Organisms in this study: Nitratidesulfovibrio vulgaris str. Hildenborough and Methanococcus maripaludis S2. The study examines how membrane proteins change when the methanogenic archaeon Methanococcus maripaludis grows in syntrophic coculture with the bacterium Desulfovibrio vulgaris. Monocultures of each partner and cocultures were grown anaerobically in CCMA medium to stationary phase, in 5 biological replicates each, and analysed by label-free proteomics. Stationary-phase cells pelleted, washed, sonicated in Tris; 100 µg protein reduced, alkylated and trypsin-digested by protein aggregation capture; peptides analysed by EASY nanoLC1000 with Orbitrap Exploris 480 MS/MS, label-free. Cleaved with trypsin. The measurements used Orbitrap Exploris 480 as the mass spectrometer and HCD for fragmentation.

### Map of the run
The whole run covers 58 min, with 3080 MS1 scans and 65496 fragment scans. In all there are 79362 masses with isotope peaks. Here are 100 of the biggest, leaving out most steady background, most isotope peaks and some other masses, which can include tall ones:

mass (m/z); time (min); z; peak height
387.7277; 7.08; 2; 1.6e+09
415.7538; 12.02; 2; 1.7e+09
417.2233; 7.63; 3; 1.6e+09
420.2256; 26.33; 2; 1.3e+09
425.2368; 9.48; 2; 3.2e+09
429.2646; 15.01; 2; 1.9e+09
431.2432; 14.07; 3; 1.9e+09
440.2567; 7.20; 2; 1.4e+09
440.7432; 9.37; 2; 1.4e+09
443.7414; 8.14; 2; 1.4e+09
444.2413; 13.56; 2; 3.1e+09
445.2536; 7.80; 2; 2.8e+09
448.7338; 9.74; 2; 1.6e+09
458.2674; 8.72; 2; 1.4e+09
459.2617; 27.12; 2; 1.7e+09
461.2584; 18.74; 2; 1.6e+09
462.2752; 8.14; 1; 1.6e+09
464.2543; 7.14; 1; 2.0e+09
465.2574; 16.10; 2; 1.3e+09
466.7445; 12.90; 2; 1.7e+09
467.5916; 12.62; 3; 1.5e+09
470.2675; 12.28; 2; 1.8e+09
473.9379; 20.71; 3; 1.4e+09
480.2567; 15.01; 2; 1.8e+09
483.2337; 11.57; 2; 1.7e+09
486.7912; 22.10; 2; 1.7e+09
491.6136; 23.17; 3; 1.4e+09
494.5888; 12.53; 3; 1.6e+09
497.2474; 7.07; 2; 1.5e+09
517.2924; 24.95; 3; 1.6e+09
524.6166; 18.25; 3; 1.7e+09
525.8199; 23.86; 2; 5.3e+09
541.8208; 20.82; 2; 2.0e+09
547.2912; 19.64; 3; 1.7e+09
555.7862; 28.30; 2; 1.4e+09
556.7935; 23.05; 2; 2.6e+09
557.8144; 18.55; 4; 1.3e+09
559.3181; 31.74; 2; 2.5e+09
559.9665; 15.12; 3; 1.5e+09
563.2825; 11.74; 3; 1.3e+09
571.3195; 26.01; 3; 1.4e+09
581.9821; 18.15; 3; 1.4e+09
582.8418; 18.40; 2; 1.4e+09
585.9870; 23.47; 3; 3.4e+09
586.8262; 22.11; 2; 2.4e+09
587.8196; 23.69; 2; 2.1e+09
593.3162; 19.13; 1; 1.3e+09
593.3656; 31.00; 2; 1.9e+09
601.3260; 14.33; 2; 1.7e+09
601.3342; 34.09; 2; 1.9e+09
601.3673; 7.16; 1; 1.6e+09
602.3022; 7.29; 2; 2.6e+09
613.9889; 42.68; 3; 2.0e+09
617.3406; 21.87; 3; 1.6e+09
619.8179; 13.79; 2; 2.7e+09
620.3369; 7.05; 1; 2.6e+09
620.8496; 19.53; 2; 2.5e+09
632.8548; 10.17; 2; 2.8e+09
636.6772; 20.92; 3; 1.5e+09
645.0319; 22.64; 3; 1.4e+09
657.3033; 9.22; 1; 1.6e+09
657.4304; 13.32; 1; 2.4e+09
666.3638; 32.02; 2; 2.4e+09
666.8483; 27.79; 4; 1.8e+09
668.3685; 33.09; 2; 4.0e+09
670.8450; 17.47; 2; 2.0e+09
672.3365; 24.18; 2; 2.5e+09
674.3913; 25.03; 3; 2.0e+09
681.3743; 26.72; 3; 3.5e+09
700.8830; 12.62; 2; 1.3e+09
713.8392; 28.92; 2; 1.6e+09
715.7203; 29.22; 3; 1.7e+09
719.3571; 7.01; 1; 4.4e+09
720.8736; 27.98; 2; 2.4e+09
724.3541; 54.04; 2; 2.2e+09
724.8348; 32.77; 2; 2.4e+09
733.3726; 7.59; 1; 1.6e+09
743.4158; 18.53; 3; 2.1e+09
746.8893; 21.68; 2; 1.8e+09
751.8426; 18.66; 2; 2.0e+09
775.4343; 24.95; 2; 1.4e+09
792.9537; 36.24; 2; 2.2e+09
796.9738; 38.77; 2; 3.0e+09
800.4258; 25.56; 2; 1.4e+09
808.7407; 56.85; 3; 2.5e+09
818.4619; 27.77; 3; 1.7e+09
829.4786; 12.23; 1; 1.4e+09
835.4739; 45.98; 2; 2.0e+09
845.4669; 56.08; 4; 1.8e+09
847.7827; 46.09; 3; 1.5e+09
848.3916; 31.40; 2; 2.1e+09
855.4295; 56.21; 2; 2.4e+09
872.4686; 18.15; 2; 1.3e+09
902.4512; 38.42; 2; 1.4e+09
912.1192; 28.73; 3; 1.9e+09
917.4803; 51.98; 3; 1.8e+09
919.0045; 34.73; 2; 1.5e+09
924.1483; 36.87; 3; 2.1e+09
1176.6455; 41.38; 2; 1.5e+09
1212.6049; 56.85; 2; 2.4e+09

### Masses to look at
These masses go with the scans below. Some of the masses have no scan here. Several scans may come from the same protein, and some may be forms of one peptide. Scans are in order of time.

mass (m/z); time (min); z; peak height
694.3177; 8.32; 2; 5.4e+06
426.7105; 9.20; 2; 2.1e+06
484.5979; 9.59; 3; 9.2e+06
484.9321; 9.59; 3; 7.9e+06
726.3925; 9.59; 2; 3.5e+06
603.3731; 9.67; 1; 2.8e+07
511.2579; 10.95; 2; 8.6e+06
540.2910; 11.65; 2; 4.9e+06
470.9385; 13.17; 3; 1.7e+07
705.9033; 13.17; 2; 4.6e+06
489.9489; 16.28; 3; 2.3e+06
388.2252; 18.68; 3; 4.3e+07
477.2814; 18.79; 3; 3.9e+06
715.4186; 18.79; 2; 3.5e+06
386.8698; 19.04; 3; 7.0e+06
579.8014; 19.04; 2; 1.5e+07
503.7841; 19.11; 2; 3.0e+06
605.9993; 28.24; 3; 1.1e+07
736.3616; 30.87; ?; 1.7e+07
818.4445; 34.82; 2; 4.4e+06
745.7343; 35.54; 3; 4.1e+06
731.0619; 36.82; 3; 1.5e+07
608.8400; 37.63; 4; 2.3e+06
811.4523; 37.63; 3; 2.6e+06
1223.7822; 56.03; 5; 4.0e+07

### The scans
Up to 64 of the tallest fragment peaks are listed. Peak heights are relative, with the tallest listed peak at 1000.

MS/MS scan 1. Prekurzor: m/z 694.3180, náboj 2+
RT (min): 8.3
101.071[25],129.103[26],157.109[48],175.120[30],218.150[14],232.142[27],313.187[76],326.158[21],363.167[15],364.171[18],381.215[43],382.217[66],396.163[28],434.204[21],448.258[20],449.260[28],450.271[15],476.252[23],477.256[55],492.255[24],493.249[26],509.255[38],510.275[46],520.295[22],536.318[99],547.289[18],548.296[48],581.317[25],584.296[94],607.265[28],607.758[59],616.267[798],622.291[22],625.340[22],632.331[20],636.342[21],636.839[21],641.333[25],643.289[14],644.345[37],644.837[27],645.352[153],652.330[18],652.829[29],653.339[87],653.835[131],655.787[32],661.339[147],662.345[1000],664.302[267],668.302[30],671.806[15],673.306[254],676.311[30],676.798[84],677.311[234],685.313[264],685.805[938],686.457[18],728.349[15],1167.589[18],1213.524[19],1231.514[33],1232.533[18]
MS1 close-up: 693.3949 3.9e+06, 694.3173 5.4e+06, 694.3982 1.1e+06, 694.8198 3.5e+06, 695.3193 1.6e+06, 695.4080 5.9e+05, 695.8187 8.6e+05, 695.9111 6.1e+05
Fragment assignments: none made
Candidate sequences: no peptide assigned

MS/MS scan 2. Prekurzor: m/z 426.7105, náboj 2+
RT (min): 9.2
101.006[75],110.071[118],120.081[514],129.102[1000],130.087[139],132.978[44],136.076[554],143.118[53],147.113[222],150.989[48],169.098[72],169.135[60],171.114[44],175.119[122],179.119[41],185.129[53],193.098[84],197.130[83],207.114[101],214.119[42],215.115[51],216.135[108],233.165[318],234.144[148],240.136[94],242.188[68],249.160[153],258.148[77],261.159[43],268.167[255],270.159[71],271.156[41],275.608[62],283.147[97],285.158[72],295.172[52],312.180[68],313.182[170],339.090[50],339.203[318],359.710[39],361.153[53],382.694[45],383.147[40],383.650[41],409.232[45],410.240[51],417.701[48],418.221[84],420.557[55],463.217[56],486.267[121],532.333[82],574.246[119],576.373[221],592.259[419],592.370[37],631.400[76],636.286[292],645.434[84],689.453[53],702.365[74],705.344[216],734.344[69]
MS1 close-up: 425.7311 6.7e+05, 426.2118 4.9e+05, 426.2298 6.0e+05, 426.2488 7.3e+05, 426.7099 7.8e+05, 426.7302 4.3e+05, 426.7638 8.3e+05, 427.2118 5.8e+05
Fragment assignments: {"120.081": "F immonium", "129.102": "y1-H2O", "130.087": "y1-NH3", "147.113": "y1", "216.135": "y2-H2O", "233.165": "a2", "234.144": "y2", "261.159": "b2", "417.701": "p-H2O 2+", "463.217": "y4", "574.246": "y5-H2O", "592.259": "y5", "705.344": "y6"}
Candidate sequences:
- FIENDSK [very high]

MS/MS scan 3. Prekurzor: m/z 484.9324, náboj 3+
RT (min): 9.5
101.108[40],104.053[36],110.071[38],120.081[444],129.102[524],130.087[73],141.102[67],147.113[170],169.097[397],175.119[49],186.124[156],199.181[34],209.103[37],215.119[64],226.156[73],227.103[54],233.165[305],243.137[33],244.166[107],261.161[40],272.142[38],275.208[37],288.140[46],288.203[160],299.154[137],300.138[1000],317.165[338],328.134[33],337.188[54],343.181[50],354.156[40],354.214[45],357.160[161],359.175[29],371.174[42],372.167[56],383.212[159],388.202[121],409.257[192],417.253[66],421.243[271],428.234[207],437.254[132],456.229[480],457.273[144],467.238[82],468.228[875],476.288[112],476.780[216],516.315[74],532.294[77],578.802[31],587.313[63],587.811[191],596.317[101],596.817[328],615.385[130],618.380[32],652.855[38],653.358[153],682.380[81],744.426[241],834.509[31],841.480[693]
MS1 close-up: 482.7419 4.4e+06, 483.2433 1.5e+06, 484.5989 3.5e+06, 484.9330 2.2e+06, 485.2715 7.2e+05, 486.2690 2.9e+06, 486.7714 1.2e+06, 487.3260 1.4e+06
Fragment assignments: {"101.108": "K immonium", "120.081": "F immonium", "129.102": "y1-H2O", "130.087": "y1-NH3", "147.113": "y1", "233.165": "a2", "261.161": "b2", "275.208": "y2", "417.253": "y7 2+", "587.313": "y10-H2O 2+", "587.811": "y10-NH3 2+", "596.317": "y10 2+", "596.817": "y10 2+ isotope", "618.380": "y5", "652.855": "y11 2+", "653.358": "y11 2+ isotope"}
Candidate sequences:
- FIENDSKETLKK selected as M+1 [moderate]

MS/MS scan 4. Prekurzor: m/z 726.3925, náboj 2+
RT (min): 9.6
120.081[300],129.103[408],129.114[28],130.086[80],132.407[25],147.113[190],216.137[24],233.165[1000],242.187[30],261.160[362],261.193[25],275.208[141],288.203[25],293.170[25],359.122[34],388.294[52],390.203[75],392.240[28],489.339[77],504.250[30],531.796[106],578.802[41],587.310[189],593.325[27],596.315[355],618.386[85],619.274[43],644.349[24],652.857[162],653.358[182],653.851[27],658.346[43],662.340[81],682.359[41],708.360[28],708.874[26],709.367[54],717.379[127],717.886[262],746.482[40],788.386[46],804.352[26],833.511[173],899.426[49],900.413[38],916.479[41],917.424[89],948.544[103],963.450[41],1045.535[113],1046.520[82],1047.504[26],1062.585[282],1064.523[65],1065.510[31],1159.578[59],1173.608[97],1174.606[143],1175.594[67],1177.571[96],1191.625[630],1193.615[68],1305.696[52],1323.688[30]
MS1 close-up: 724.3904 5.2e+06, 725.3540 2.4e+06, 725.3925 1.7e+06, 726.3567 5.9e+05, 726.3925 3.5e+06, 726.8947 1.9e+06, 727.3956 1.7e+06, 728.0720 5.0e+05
Against scan 2, this peptide measures about 599.36 Da heavier. The peaks in common include scan 2's b2 and y1. Moved by the same mass: scan 2's y2 to 833.511 (y7 here), y4 to 1062.585 (y9 here), y5 to 1191.625 (y10 here).
Fragment assignments: {"120.081": "F immonium", "129.103": "y1-H2O", "130.086": "y1-NH3", "147.113": "y1", "216.137": "int SK", "233.165": "a2", "242.187": "int LK", "261.160": "b2", "275.208": "y2", "359.122": "int END", "388.294": "y3", "390.203": "b3", "489.339": "y4", "504.250": "b4", "531.796": "y9 2+", "587.310": "y10-H2O 2+", "596.315": "y10 2+", "618.386": "y5", "619.274": "b5", "644.349": "y11-NH3 2+", "652.857": "y11 2+", "653.358": "y11 2+ isotope", "717.379": "p-H2O 2+", "717.886": "p-NH3 2+", "746.482": "y6", "833.511": "y7", "948.544": "y8", "963.450": "b8", "1062.585": "y9", "1159.578": "b10-H2O", "1173.608": "y10-H2O", "1174.606": "y10-NH3", "1177.571": "b10", "1191.625": "y10"}
Candidate sequences:
- FIENDSKETLKK [very high]

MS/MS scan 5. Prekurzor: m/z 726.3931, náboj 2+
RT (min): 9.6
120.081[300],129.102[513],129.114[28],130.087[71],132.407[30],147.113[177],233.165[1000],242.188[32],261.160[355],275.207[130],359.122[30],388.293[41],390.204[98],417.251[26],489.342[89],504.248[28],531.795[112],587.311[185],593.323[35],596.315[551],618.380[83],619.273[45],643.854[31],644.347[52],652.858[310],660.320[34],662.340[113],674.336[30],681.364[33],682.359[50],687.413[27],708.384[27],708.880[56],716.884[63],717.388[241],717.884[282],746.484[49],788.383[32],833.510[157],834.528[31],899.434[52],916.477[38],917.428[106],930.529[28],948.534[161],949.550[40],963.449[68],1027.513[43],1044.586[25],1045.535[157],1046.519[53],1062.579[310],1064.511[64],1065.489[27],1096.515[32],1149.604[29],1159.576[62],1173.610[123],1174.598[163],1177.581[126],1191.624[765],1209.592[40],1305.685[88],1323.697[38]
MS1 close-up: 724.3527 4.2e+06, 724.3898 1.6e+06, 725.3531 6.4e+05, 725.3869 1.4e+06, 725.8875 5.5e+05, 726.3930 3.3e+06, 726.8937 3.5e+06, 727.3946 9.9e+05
The same precursor as scan 4 and at about the same time. Shared peaks include that scan's y6, y7, y8, y9, y9 2+, y10, y10 2+ and y11 2+.
Fragment assignments: {"120.081": "F immonium", "129.102": "y1-H2O", "130.087": "y1-NH3", "147.113": "y1", "233.165": "a2", "242.188": "int LK", "261.160": "b2", "275.207": "y2", "359.122": "int END", "388.293": "y3", "390.204": "b3", "489.342": "y4", "504.248": "b4", "531.795": "y9 2+", "587.311": "y10-H2O 2+", "596.315": "y10 2+", "618.380": "y5", "619.273": "b5", "643.854": "y11-H2O 2+", "644.347": "y11-NH3 2+", "652.858": "y11 2+", "717.388": "p-H2O 2+", "717.884": "p-NH3 2+", "746.484": "y6", "833.510": "y7", "930.529": "y8-H2O", "948.534": "y8", "963.449": "b8", "1062.579": "y9", "1159.576": "b10-H2O", "1173.610": "y10-H2O", "1174.598": "y10-NH3", "1177.581": "b10", "1191.624": "y10", "1305.685": "b11"}
Candidate sequences:
- FIENDSKETLKK [very high]

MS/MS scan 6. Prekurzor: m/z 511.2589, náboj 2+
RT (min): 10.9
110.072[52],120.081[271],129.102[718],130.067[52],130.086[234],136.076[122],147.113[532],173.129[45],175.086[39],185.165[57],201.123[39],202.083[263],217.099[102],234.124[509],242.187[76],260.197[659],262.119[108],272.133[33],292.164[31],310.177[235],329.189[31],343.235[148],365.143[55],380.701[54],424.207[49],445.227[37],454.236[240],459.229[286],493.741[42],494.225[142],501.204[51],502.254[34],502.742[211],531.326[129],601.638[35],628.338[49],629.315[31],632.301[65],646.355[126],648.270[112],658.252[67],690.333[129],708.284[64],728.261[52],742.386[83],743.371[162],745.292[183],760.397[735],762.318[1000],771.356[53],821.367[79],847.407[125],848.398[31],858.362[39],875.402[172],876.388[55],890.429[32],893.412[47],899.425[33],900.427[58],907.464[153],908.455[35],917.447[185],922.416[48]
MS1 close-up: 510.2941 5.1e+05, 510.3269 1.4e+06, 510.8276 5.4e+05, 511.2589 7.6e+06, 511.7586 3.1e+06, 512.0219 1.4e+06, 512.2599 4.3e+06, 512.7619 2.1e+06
Fragment assignments: {"120.081": "F immonium", "129.102": "y1-H2O", "130.086": "y1-NH3", "147.113": "y1", "234.124": "a2", "242.187": "y2-H2O", "260.197": "y2", "262.119": "b2", "380.701": "y6 2+", "445.227": "y7-H2O 2+", "454.236": "y7 2+", "501.204": "int NDRD", "502.254": "p-H2O 2+", "502.742": "p-NH3 2+", "531.326": "y4", "628.338": "y5-H2O", "646.355": "y5", "742.386": "y6-H2O", "743.371": "y6-NH3", "745.292": "b6-NH3", "760.397": "y6", "762.318": "b6", "847.407": "a7", "875.402": "b7", "907.464": "y7"}
Candidate sequences:
- NFNDRDLK [very high]

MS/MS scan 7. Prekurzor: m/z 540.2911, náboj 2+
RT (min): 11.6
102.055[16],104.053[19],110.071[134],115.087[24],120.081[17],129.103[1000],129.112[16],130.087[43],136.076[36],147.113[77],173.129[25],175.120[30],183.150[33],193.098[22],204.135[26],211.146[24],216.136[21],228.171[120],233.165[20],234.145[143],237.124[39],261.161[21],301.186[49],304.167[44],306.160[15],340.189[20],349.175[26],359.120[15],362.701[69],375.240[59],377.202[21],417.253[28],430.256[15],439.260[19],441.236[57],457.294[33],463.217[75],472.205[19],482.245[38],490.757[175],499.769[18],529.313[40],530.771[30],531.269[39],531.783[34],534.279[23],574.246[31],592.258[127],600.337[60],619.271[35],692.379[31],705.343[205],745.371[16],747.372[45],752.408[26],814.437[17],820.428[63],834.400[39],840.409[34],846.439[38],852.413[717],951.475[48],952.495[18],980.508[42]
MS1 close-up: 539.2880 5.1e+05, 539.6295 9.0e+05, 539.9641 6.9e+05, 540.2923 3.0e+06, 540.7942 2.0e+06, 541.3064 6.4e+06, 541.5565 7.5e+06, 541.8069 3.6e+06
Compared with scan 2, this peptide measures about 227.16 Da heavier. The peaks in common include that scan's y1, y2, y4, y5 and y6.
Fragment assignments: {"102.055": "E immonium", "120.081": "F immonium", "129.103": "y1-H2O", "130.087": "y1-NH3", "147.113": "y1", "211.146": "b2-NH3", "216.136": "y2-H2O", "228.171": "b2", "233.165": "int FI-CO", "234.145": "y2", "261.161": "int FI", "349.175": "y3", "359.120": "int END", "375.240": "b3", "463.217": "y4", "472.205": "int IEND", "482.245": "y8-NH3 2+", "490.757": "y8 2+", "531.783": "p-NH3 2+", "574.246": "y5-H2O", "592.258": "y5", "600.337": "b5-NH3", "705.343": "y6", "834.400": "y7-H2O", "846.439": "b7", "852.413": "y7", "980.508": "y8"}
Candidate sequences:
- VKFIENDSK [very high]

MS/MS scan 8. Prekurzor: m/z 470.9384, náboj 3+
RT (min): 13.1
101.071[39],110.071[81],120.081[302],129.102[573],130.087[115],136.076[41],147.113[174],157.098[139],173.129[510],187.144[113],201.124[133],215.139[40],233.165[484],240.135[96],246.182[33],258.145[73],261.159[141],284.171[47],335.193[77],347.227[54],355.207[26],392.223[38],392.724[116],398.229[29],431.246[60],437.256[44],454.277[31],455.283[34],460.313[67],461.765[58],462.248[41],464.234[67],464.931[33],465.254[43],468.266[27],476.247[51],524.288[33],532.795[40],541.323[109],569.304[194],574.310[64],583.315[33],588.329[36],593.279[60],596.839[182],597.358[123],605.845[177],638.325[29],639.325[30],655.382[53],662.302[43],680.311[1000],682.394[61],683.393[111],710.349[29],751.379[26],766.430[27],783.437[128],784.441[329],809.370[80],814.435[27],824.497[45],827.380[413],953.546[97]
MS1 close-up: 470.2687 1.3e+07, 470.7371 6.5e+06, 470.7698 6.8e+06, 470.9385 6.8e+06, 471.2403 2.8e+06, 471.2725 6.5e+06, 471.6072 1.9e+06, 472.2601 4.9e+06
Fragment assignments: {"110.071": "H immonium", "129.102": "y1-H2O", "130.087": "y1-NH3", "147.113": "y1", "173.129": "a2", "201.124": "b2", "246.182": "y2", "347.227": "y3", "437.256": "y11 3+", "460.313": "y4", "464.931": "p-H2O 3+", "465.254": "p-NH3 3+", "468.266": "y8-H2O 2+", "476.247": "b8 2+", "532.795": "b9 2+", "541.323": "y9 2+", "574.310": "b10-H2O 2+", "583.315": "b10 2+", "596.839": "y10-H2O 2+", "605.845": "y10 2+", "655.382": "y11 2+", "814.435": "b7", "824.497": "y7", "953.546": "y8"}
Candidate sequences:
- TVEKENLHITVK [very high]
Another precursor seems to contribute: GVTIDVAHK (2+, m/z 470.27): b2 157.098, b3 258.145, y2 284.171, y3 355.207, y4 454.277, y5 569.304, y6 682.394, y7 783.437

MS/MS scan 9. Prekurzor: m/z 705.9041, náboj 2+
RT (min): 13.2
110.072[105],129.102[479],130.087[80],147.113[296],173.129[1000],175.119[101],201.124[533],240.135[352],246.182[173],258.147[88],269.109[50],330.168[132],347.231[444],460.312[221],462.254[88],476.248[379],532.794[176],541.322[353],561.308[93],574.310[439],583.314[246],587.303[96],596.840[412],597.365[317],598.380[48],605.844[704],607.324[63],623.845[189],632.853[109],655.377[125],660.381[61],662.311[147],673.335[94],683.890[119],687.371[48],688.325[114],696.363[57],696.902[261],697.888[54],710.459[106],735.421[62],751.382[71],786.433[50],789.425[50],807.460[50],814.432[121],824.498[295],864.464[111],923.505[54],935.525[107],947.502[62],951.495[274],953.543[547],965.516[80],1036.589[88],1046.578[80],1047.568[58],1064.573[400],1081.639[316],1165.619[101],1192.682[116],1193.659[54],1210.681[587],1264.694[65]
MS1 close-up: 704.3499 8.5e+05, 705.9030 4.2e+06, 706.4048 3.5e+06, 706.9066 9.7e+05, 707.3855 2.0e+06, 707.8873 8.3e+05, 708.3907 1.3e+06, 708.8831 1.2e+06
Same neutral mass as scan 8, in a different charge state and at about the same time. Recurring here: scan 8's y2, y3, y4, y7, y8, y9 2+, y10 2+ and y11 2+.
Fragment assignments: {"110.072": "H immonium", "129.102": "y1-H2O", "130.087": "y1-NH3", "147.113": "y1", "173.129": "a2", "201.124": "b2", "240.135": "int EK-H2O", "246.182": "y2", "258.147": "int EK", "330.168": "b3", "347.231": "y3", "460.312": "y4", "476.248": "b8 2+", "532.794": "b9 2+", "541.322": "y9 2+", "574.310": "b10-H2O 2+", "583.314": "b10 2+", "587.303": "b5", "596.840": "y10-H2O 2+", "597.365": "y5", "605.844": "y10 2+", "623.845": "b11-H2O 2+", "632.853": "b11 2+", "655.377": "y11 2+", "696.902": "p-H2O 2+", "710.459": "y6", "786.433": "a7", "814.432": "b7", "824.498": "y7", "935.525": "y8-H2O", "951.495": "b8", "953.543": "y8", "1046.578": "b9-H2O", "1064.573": "b9", "1081.639": "y9", "1165.619": "b10", "1192.682": "y10-H2O", "1193.659": "y10-NH3", "1210.681": "y10", "1264.694": "b11"}
Candidate sequences:
- TVEKENLHITVK [very high]

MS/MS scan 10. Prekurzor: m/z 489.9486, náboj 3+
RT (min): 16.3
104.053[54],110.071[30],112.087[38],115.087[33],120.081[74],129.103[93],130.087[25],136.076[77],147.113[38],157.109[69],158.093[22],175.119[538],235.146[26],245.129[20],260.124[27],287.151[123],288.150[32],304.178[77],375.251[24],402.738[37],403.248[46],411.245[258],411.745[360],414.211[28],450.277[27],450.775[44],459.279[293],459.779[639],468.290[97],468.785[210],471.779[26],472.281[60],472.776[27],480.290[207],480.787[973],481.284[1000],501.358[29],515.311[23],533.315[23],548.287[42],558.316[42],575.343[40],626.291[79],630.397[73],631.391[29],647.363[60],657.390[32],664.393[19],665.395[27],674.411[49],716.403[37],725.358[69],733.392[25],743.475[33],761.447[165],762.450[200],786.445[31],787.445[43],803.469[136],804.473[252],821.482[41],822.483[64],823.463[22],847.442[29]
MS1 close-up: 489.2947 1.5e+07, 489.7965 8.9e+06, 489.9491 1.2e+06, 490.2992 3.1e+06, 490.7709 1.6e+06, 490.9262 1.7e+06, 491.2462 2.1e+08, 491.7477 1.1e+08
Fragment assignments: none made
Candidate sequences: no reliable match

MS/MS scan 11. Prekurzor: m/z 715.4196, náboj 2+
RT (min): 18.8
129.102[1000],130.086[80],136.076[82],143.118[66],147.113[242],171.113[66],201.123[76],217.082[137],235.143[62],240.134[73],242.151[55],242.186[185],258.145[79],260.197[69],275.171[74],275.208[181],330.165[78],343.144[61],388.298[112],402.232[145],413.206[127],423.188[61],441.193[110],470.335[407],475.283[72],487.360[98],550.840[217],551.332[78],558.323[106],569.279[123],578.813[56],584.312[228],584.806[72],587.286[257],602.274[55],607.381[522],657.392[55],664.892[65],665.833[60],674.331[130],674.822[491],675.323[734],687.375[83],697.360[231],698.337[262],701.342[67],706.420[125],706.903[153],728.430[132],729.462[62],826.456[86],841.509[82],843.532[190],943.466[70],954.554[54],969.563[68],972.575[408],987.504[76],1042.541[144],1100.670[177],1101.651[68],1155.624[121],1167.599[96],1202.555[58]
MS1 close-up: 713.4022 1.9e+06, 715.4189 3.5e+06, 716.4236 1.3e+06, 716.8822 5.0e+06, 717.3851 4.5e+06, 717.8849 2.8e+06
Fragment assignments: {"129.102": "y1-H2O", "130.086": "y1-NH3", "147.113": "y1", "217.082": "b2", "275.208": "y2", "330.165": "b3", "388.298": "y3", "470.335": "y4-NH3", "487.360": "y4", "550.840": "y9 2+", "607.381": "y10 2+", "664.892": "y11 2+", "701.342": "b6", "706.420": "p-H2O 2+", "706.903": "p-NH3 2+", "843.532": "y7", "943.466": "b8", "954.554": "y8-H2O", "972.575": "y8", "1042.541": "b9", "1100.670": "y9", "1155.624": "b10"}
Candidate sequences:
- TDLKENLEVLKK [very high]

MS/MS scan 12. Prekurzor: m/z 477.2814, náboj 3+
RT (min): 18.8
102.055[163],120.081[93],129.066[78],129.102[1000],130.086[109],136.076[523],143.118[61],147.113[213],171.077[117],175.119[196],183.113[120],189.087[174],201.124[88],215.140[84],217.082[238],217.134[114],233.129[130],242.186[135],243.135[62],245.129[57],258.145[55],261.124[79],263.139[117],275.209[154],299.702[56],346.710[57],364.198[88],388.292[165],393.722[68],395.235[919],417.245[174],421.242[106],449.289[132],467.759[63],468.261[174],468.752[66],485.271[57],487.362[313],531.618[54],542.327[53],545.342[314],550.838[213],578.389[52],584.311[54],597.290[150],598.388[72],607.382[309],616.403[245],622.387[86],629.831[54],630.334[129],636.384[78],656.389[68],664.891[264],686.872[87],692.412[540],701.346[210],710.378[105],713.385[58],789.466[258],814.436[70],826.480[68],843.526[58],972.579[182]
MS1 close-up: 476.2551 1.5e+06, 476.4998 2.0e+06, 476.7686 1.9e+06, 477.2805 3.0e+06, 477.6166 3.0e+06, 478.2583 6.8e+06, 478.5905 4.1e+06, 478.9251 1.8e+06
Same neutral mass as scan 11, at another charge and at about the same time. The peaks in common include scan 11's y2, y3, y4, y7, y8, y9 2+, y10 2+ and y11 2+.
Fragment assignments: {"102.055": "E immonium", "129.102": "y1-H2O", "130.086": "y1-NH3", "147.113": "y1", "189.087": "a2", "217.082": "b2", "275.209": "y2", "299.702": "y5-H2O 2+", "388.292": "y3", "485.271": "int LKEN", "487.362": "y4", "542.327": "y9-NH3 2+", "550.838": "y9 2+", "598.388": "y5-H2O", "607.382": "y10 2+", "616.403": "y5", "656.389": "y11-NH3 2+", "664.891": "y11 2+", "701.346": "b6", "814.436": "b7", "843.526": "y7", "972.579": "y8"}
Candidate sequences:
- TDLKENLEVLKK [very high]

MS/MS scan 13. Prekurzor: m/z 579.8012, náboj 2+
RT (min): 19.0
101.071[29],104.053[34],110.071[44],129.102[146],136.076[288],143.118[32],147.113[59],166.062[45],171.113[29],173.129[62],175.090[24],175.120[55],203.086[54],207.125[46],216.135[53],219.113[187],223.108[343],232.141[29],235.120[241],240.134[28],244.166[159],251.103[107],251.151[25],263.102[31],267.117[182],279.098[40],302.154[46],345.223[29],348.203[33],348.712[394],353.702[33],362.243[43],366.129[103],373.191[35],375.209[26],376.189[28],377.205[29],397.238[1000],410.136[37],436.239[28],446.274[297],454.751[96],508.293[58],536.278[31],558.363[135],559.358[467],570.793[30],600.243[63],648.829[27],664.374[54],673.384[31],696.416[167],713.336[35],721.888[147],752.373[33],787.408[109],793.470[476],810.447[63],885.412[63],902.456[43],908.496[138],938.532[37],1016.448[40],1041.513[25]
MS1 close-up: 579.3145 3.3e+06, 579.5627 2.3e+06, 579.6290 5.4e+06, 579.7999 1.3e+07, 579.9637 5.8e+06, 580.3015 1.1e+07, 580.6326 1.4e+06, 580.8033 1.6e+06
Fragment assignments: {"110.071": "H immonium", "136.076": "Y immonium", "143.118": "int LG-CO", "171.113": "int LG", "175.120": "y1", "207.125": "int PH-CO", "223.108": "a2", "232.141": "y2", "235.120": "int PH", "251.103": "b2", "251.151": "int HI", "279.098": "int YD", "345.223": "y3", "348.203": "int PHI", "348.712": "y6 2+", "366.129": "b3", "397.238": "y7 2+", "446.274": "y4", "454.751": "y8 2+", "536.278": "y9 2+", "559.358": "y5", "570.793": "p-H2O 2+", "600.243": "b5", "696.416": "y6", "793.470": "y7", "908.496": "y8"}
Candidate sequences:
- SYDPHITLGR [very high]
Another precursor seems to contribute: YMDFIEKHDPVSKK (3+, m/z 579.63): y1 147.113, y3 362.243, b3 410.136, y5 558.363, y7 810.447

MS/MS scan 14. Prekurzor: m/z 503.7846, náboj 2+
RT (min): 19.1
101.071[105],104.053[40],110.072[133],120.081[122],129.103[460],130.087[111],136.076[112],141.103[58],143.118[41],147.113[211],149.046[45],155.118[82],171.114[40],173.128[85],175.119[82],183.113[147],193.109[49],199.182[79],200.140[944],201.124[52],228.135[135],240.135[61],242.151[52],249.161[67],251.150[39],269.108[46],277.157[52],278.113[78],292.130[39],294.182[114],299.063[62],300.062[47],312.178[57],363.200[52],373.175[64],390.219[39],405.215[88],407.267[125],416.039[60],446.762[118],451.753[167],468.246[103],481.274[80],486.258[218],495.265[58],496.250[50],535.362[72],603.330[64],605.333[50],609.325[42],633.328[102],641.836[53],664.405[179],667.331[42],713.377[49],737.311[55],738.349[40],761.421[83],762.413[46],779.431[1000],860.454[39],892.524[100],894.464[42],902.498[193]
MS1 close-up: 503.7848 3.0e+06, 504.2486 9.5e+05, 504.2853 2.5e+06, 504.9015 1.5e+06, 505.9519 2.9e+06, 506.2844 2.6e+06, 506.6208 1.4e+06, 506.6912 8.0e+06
Fragment assignments: {"120.081": "F immonium", "129.103": "y1-H2O", "130.087": "y1-NH3", "147.113": "y1", "200.140": "a2", "228.135": "b2", "277.157": "y2-NH3", "294.182": "y2", "373.175": "int DEK", "390.219": "y6 2+", "407.267": "y3", "446.762": "y7 2+", "486.258": "int IDEK", "495.265": "p-NH3 2+", "535.362": "y4", "664.405": "y5", "761.421": "y6-H2O", "762.413": "y6-NH3", "779.431": "y6", "860.454": "b7", "892.524": "y7"}
Candidate sequences:
- NIDEKLFK [very high]

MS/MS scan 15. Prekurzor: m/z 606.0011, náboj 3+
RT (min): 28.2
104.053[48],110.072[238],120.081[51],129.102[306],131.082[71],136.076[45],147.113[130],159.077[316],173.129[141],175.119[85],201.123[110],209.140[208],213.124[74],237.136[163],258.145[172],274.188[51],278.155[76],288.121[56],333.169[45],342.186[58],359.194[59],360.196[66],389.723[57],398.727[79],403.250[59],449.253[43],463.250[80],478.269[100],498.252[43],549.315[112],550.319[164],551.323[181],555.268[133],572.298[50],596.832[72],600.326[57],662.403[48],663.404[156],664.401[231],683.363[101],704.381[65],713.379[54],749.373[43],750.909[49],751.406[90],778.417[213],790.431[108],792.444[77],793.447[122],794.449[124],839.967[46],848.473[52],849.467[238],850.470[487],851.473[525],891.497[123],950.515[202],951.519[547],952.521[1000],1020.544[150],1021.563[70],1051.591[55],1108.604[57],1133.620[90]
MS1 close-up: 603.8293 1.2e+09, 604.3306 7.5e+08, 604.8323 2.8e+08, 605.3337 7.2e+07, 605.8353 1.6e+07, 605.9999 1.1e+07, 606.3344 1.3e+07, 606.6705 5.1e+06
Fragment assignments: {"104.053": "M immonium", "110.072": "H immonium", "120.081": "F immonium", "129.102": "y1-H2O", "147.113": "y1", "209.140": "a2", "237.136": "b2", "278.155": "y2", "333.169": "b3-H2O", "342.186": "b6 2+", "389.723": "b7-H2O 2+", "398.727": "b7 2+", "463.250": "b8 2+", "478.269": "y4", "498.252": "b4", "555.268": "b5", "600.326": "p-NH3 3+", "683.363": "b6", "704.381": "b13-H2O 2+", "713.379": "b13 2+", "778.417": "y7", "790.431": "y14 2+", "839.967": "y15 2+", "891.497": "y8", "1020.544": "y9", "1021.563": "b9-NH3", "1133.620": "y10"}
Candidate sequences:
- HVNFGKIEINSVSLMK [very high]

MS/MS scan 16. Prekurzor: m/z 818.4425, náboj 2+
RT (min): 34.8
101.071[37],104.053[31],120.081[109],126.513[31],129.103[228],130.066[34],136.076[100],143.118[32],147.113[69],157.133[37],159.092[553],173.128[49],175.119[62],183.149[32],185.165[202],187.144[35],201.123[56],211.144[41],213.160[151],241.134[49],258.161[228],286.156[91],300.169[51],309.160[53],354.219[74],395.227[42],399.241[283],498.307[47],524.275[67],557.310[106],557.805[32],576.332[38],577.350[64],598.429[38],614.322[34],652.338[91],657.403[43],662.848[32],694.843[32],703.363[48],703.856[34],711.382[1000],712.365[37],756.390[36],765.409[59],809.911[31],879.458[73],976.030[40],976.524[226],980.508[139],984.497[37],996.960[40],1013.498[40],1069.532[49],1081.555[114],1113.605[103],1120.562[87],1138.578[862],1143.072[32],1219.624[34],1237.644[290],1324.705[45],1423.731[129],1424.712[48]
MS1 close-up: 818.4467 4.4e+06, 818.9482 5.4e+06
Fragment assignments: {"101.071": "Q immonium", "120.081": "F immonium", "129.103": "y1-H2O", "147.113": "y1", "159.092": "W immonium", "185.165": "a2", "213.160": "b2", "258.161": "int WV-CO", "286.156": "int WV", "395.227": "y3", "399.241": "b3", "498.307": "b4", "524.275": "y4", "652.338": "y5", "703.363": "y12-H2O 2+", "703.856": "y12-NH3 2+", "712.365": "y12 2+", "765.409": "y6", "879.458": "y7", "980.508": "y8", "1081.555": "y9", "1120.562": "y10-H2O", "1138.578": "y10", "1219.624": "y11-H2O", "1237.644": "y11", "1324.705": "b12-H2O", "1423.731": "y12"}
Candidate sequences:
- VIWVGTTNLQETFK [very high]

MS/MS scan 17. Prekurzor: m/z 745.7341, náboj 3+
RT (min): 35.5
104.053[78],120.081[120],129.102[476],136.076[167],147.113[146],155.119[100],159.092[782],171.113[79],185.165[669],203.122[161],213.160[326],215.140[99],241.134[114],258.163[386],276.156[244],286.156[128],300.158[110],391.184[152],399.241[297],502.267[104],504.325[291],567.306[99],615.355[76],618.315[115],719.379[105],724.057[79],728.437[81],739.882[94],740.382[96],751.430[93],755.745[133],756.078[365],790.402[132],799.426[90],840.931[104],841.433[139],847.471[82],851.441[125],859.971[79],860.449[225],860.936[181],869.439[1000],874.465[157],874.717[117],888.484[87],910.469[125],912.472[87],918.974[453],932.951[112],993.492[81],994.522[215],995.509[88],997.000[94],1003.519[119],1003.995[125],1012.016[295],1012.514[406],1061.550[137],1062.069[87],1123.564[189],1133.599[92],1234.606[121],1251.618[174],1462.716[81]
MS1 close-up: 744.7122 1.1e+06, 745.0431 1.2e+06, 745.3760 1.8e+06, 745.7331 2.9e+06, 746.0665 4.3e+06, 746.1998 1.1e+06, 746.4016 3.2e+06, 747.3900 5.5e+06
Against scan 16, this peptide measures about 599.31 Da heavier. Shared peaks include scan 16's b2, b3 and y1. Moved by the same mass, divided by the ion's charge: scan 16's y3 to 994.522 (y8 here), y4 to 1123.564 (y9 here), y12 2+ to 1012.016 (y17 2+ here).
Fragment assignments: {"120.081": "F immonium", "129.102": "y1-H2O", "147.113": "y1", "159.092": "W immonium", "185.165": "a2", "213.160": "b2", "258.163": "int WV-CO", "276.156": "y2", "286.156": "int WV", "391.184": "y3", "399.241": "b3", "618.315": "y5", "739.882": "y12 2+", "740.382": "y12 2+ isotope", "790.402": "y13 2+", "840.931": "y14 2+", "841.433": "y14 2+ isotope", "860.936": "y15-NH3 2+", "869.439": "y15 2+", "910.469": "y16-NH3 2+", "918.974": "y16 2+", "994.522": "y8", "1012.016": "y17 2+", "1012.514": "y17 2+ isotope", "1123.564": "y9", "1234.606": "y10-NH3", "1251.618": "y10"}
Candidate sequences:
- VIWVGTTNLQETFKNIDEK [very high]

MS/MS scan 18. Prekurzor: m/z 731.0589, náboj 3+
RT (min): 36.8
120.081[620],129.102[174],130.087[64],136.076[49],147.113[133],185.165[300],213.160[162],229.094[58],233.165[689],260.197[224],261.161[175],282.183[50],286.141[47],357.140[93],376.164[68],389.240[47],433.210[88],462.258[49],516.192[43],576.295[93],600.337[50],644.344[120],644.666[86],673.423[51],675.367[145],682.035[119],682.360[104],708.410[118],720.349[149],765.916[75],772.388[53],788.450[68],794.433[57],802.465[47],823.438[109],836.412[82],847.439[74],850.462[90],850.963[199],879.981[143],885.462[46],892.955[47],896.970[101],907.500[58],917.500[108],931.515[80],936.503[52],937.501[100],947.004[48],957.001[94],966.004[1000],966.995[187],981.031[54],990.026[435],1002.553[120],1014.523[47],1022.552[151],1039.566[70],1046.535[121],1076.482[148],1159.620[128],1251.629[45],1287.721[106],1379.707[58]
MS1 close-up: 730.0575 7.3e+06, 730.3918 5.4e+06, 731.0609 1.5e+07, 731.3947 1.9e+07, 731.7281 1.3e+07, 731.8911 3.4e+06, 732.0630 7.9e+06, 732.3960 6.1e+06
Fragment assignments: {"120.081": "F immonium", "129.102": "y1-H2O", "130.087": "y1-NH3", "147.113": "y1", "233.165": "a2", "260.197": "y2", "261.161": "b2", "286.141": "int LGD", "433.210": "b4", "462.258": "y4", "576.295": "y5", "675.367": "y6", "682.035": "y18 3+", "708.410": "y12 2+", "765.916": "y13 2+", "788.450": "y7", "823.438": "y14 2+", "879.981": "y15 2+", "917.500": "y8", "937.501": "y16 2+", "957.001": "y17-H2O 2+", "966.004": "y17 2+", "1014.523": "b9-H2O", "1022.552": "y18 2+", "1046.535": "y9", "1159.620": "y10", "1287.721": "y11"}
Candidate sequences:
- FLGDIDDKKLEEIVNSDLK [very high]
Another precursor seems to contribute: IVSVVTNVKDAEAAYEILEK (3+, m/z 731.07): b2 213.160, y3 389.240, y6 794.433, y8 936.503, y12 1379.707

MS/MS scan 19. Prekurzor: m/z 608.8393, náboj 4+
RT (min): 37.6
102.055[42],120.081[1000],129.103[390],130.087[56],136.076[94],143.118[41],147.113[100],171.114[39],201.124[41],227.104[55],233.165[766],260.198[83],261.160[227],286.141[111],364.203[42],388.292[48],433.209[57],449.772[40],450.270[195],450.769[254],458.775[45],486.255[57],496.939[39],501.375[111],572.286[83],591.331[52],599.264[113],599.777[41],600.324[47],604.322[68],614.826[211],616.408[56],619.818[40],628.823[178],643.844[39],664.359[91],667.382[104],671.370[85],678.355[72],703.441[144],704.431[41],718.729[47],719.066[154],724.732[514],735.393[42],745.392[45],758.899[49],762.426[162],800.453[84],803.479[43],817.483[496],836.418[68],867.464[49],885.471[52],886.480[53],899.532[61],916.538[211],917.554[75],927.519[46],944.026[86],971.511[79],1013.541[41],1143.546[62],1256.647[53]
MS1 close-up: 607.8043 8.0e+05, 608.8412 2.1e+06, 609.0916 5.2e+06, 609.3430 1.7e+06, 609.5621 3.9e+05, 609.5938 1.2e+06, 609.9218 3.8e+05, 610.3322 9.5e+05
Against scan 18, this peptide measures about 241.17 Da heavier. The peaks in common include that scan's b2, b4, y1 and y2. Moved by the same mass, divided by the ion's charge: that scan's y4 to 703.441 (y6 here), y5 to 817.483 (y7 here), y14 2+ to 944.026 (y16 2+ here), y18 3+ to 762.426 (y20 3+ here).
Fragment assignments: {"102.055": "E immonium", "120.081": "F immonium", "129.103": "y1-H2O", "130.087": "y1-NH3", "143.118": "int LG-CO", "147.113": "y1", "171.114": "int LG", "233.165": "a2", "260.198": "y2", "261.160": "b2", "286.141": "int LGD", "388.292": "y3", "433.209": "b4", "449.772": "y8-H2O 2+", "458.775": "y8 2+", "501.375": "y4", "616.408": "y5", "667.382": "y17 3+", "703.441": "y6", "724.732": "y19 3+", "758.899": "b13 2+", "762.426": "y20 3+", "800.453": "y7-NH3", "817.483": "y7", "944.026": "y16 2+", "1256.647": "b11-H2O"}
Candidate sequences:
- FLGDIDDKKLEEIVNSDLKIK [very high]

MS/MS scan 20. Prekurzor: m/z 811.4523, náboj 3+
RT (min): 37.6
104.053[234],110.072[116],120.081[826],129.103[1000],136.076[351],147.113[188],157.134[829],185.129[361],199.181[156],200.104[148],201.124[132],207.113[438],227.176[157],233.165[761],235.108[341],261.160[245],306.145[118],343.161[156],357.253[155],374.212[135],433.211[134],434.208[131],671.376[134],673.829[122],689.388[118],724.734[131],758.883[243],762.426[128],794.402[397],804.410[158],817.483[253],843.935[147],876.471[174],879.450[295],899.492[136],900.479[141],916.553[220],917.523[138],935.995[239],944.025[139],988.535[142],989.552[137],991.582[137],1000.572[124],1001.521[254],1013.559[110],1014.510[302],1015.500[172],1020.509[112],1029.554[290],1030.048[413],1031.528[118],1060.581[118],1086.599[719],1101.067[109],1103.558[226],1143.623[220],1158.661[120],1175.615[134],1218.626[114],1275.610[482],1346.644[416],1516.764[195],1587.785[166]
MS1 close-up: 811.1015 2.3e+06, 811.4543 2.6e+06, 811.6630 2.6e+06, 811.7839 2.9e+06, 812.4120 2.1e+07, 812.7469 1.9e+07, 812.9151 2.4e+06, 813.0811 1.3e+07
Same neutral mass as scan 19, in a different charge state and at about the same time. Shared peaks include that scan's b2, b4, y1, y7, y16 2+, y19 3+ and y20 3+.
Fragment assignments: {"120.081": "F immonium", "129.103": "y1-H2O", "147.113": "y1", "233.165": "a2", "261.160": "b2", "433.211": "b4", "724.734": "y19 3+", "762.426": "y20 3+", "817.483": "y7", "916.553": "y8", "944.025": "y16 2+", "1000.572": "y17 2+", "1015.500": "b9-NH3", "1086.599": "y19 2+", "1143.623": "b20 2+", "1158.661": "y10"}
Candidate sequences:
- FLGDIDDKKLEEIVNSDLKIK [high]
Another precursor seems to contribute: AYAQMIAVAGLAGDDALDEDLKGK (3+, m/z 812.41): b2 235.108, b3 306.145, b4 434.208, y6 689.388, y7 804.410, y9 988.535, y10 1103.558, y12 1275.610, y13 1346.644, y15 1516.764, y16 1587.785

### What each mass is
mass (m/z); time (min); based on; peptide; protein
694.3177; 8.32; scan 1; unlabelled; -
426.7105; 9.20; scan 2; FIENDSK; LigT
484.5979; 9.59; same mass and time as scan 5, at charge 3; FIENDSKETLKK; LigT
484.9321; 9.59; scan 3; FIENDSKETLKK selected as M+1 (uncertain); LigT, if the peptide is right
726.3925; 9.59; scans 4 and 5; FIENDSKETLKK; LigT
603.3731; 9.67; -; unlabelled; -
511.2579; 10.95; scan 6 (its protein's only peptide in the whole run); NFNDRDLK; ABC transport system permease protein (Q6LZJ3) (rests on one peptide)
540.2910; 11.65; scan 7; VKFIENDSK; LigT
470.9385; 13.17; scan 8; TVEKENLHITVK; LigT
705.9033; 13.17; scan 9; TVEKENLHITVK; LigT
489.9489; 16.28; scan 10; unlabelled; -
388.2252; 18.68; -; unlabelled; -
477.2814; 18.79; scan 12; TDLKENLEVLKK; LigT
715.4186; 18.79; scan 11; TDLKENLEVLKK; LigT
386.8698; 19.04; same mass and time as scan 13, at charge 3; SYDPHITLGR; LigT
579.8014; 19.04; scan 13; SYDPHITLGR; LigT
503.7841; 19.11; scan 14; NIDEKLFK; LigT
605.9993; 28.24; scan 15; HVNFGKIEINSVSLMK; LigT
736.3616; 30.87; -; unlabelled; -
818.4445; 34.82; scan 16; VIWVGTTNLQETFK; LigT
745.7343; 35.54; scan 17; VIWVGTTNLQETFKNIDEK; LigT
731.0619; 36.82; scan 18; FLGDIDDKKLEEIVNSDLK; LigT
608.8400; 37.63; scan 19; FLGDIDDKKLEEIVNSDLKIK; LigT
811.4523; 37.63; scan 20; FLGDIDDKKLEEIVNSDLKIK; LigT
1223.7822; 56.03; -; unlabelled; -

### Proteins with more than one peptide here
- Scans 2, 4, 5, 7, 8, 9, 11, 12, 13, 14, 15, 16, 17, 18, 19 and 20: 12 peptides of RNA 2',3'-cyclic phosphodiesterase (LigT, Q6LZL3). These scans cover residues 11-22, 31-63, 83-104, 112-135 and 142-157 of its 174 residues. Scan 3 may belong here too.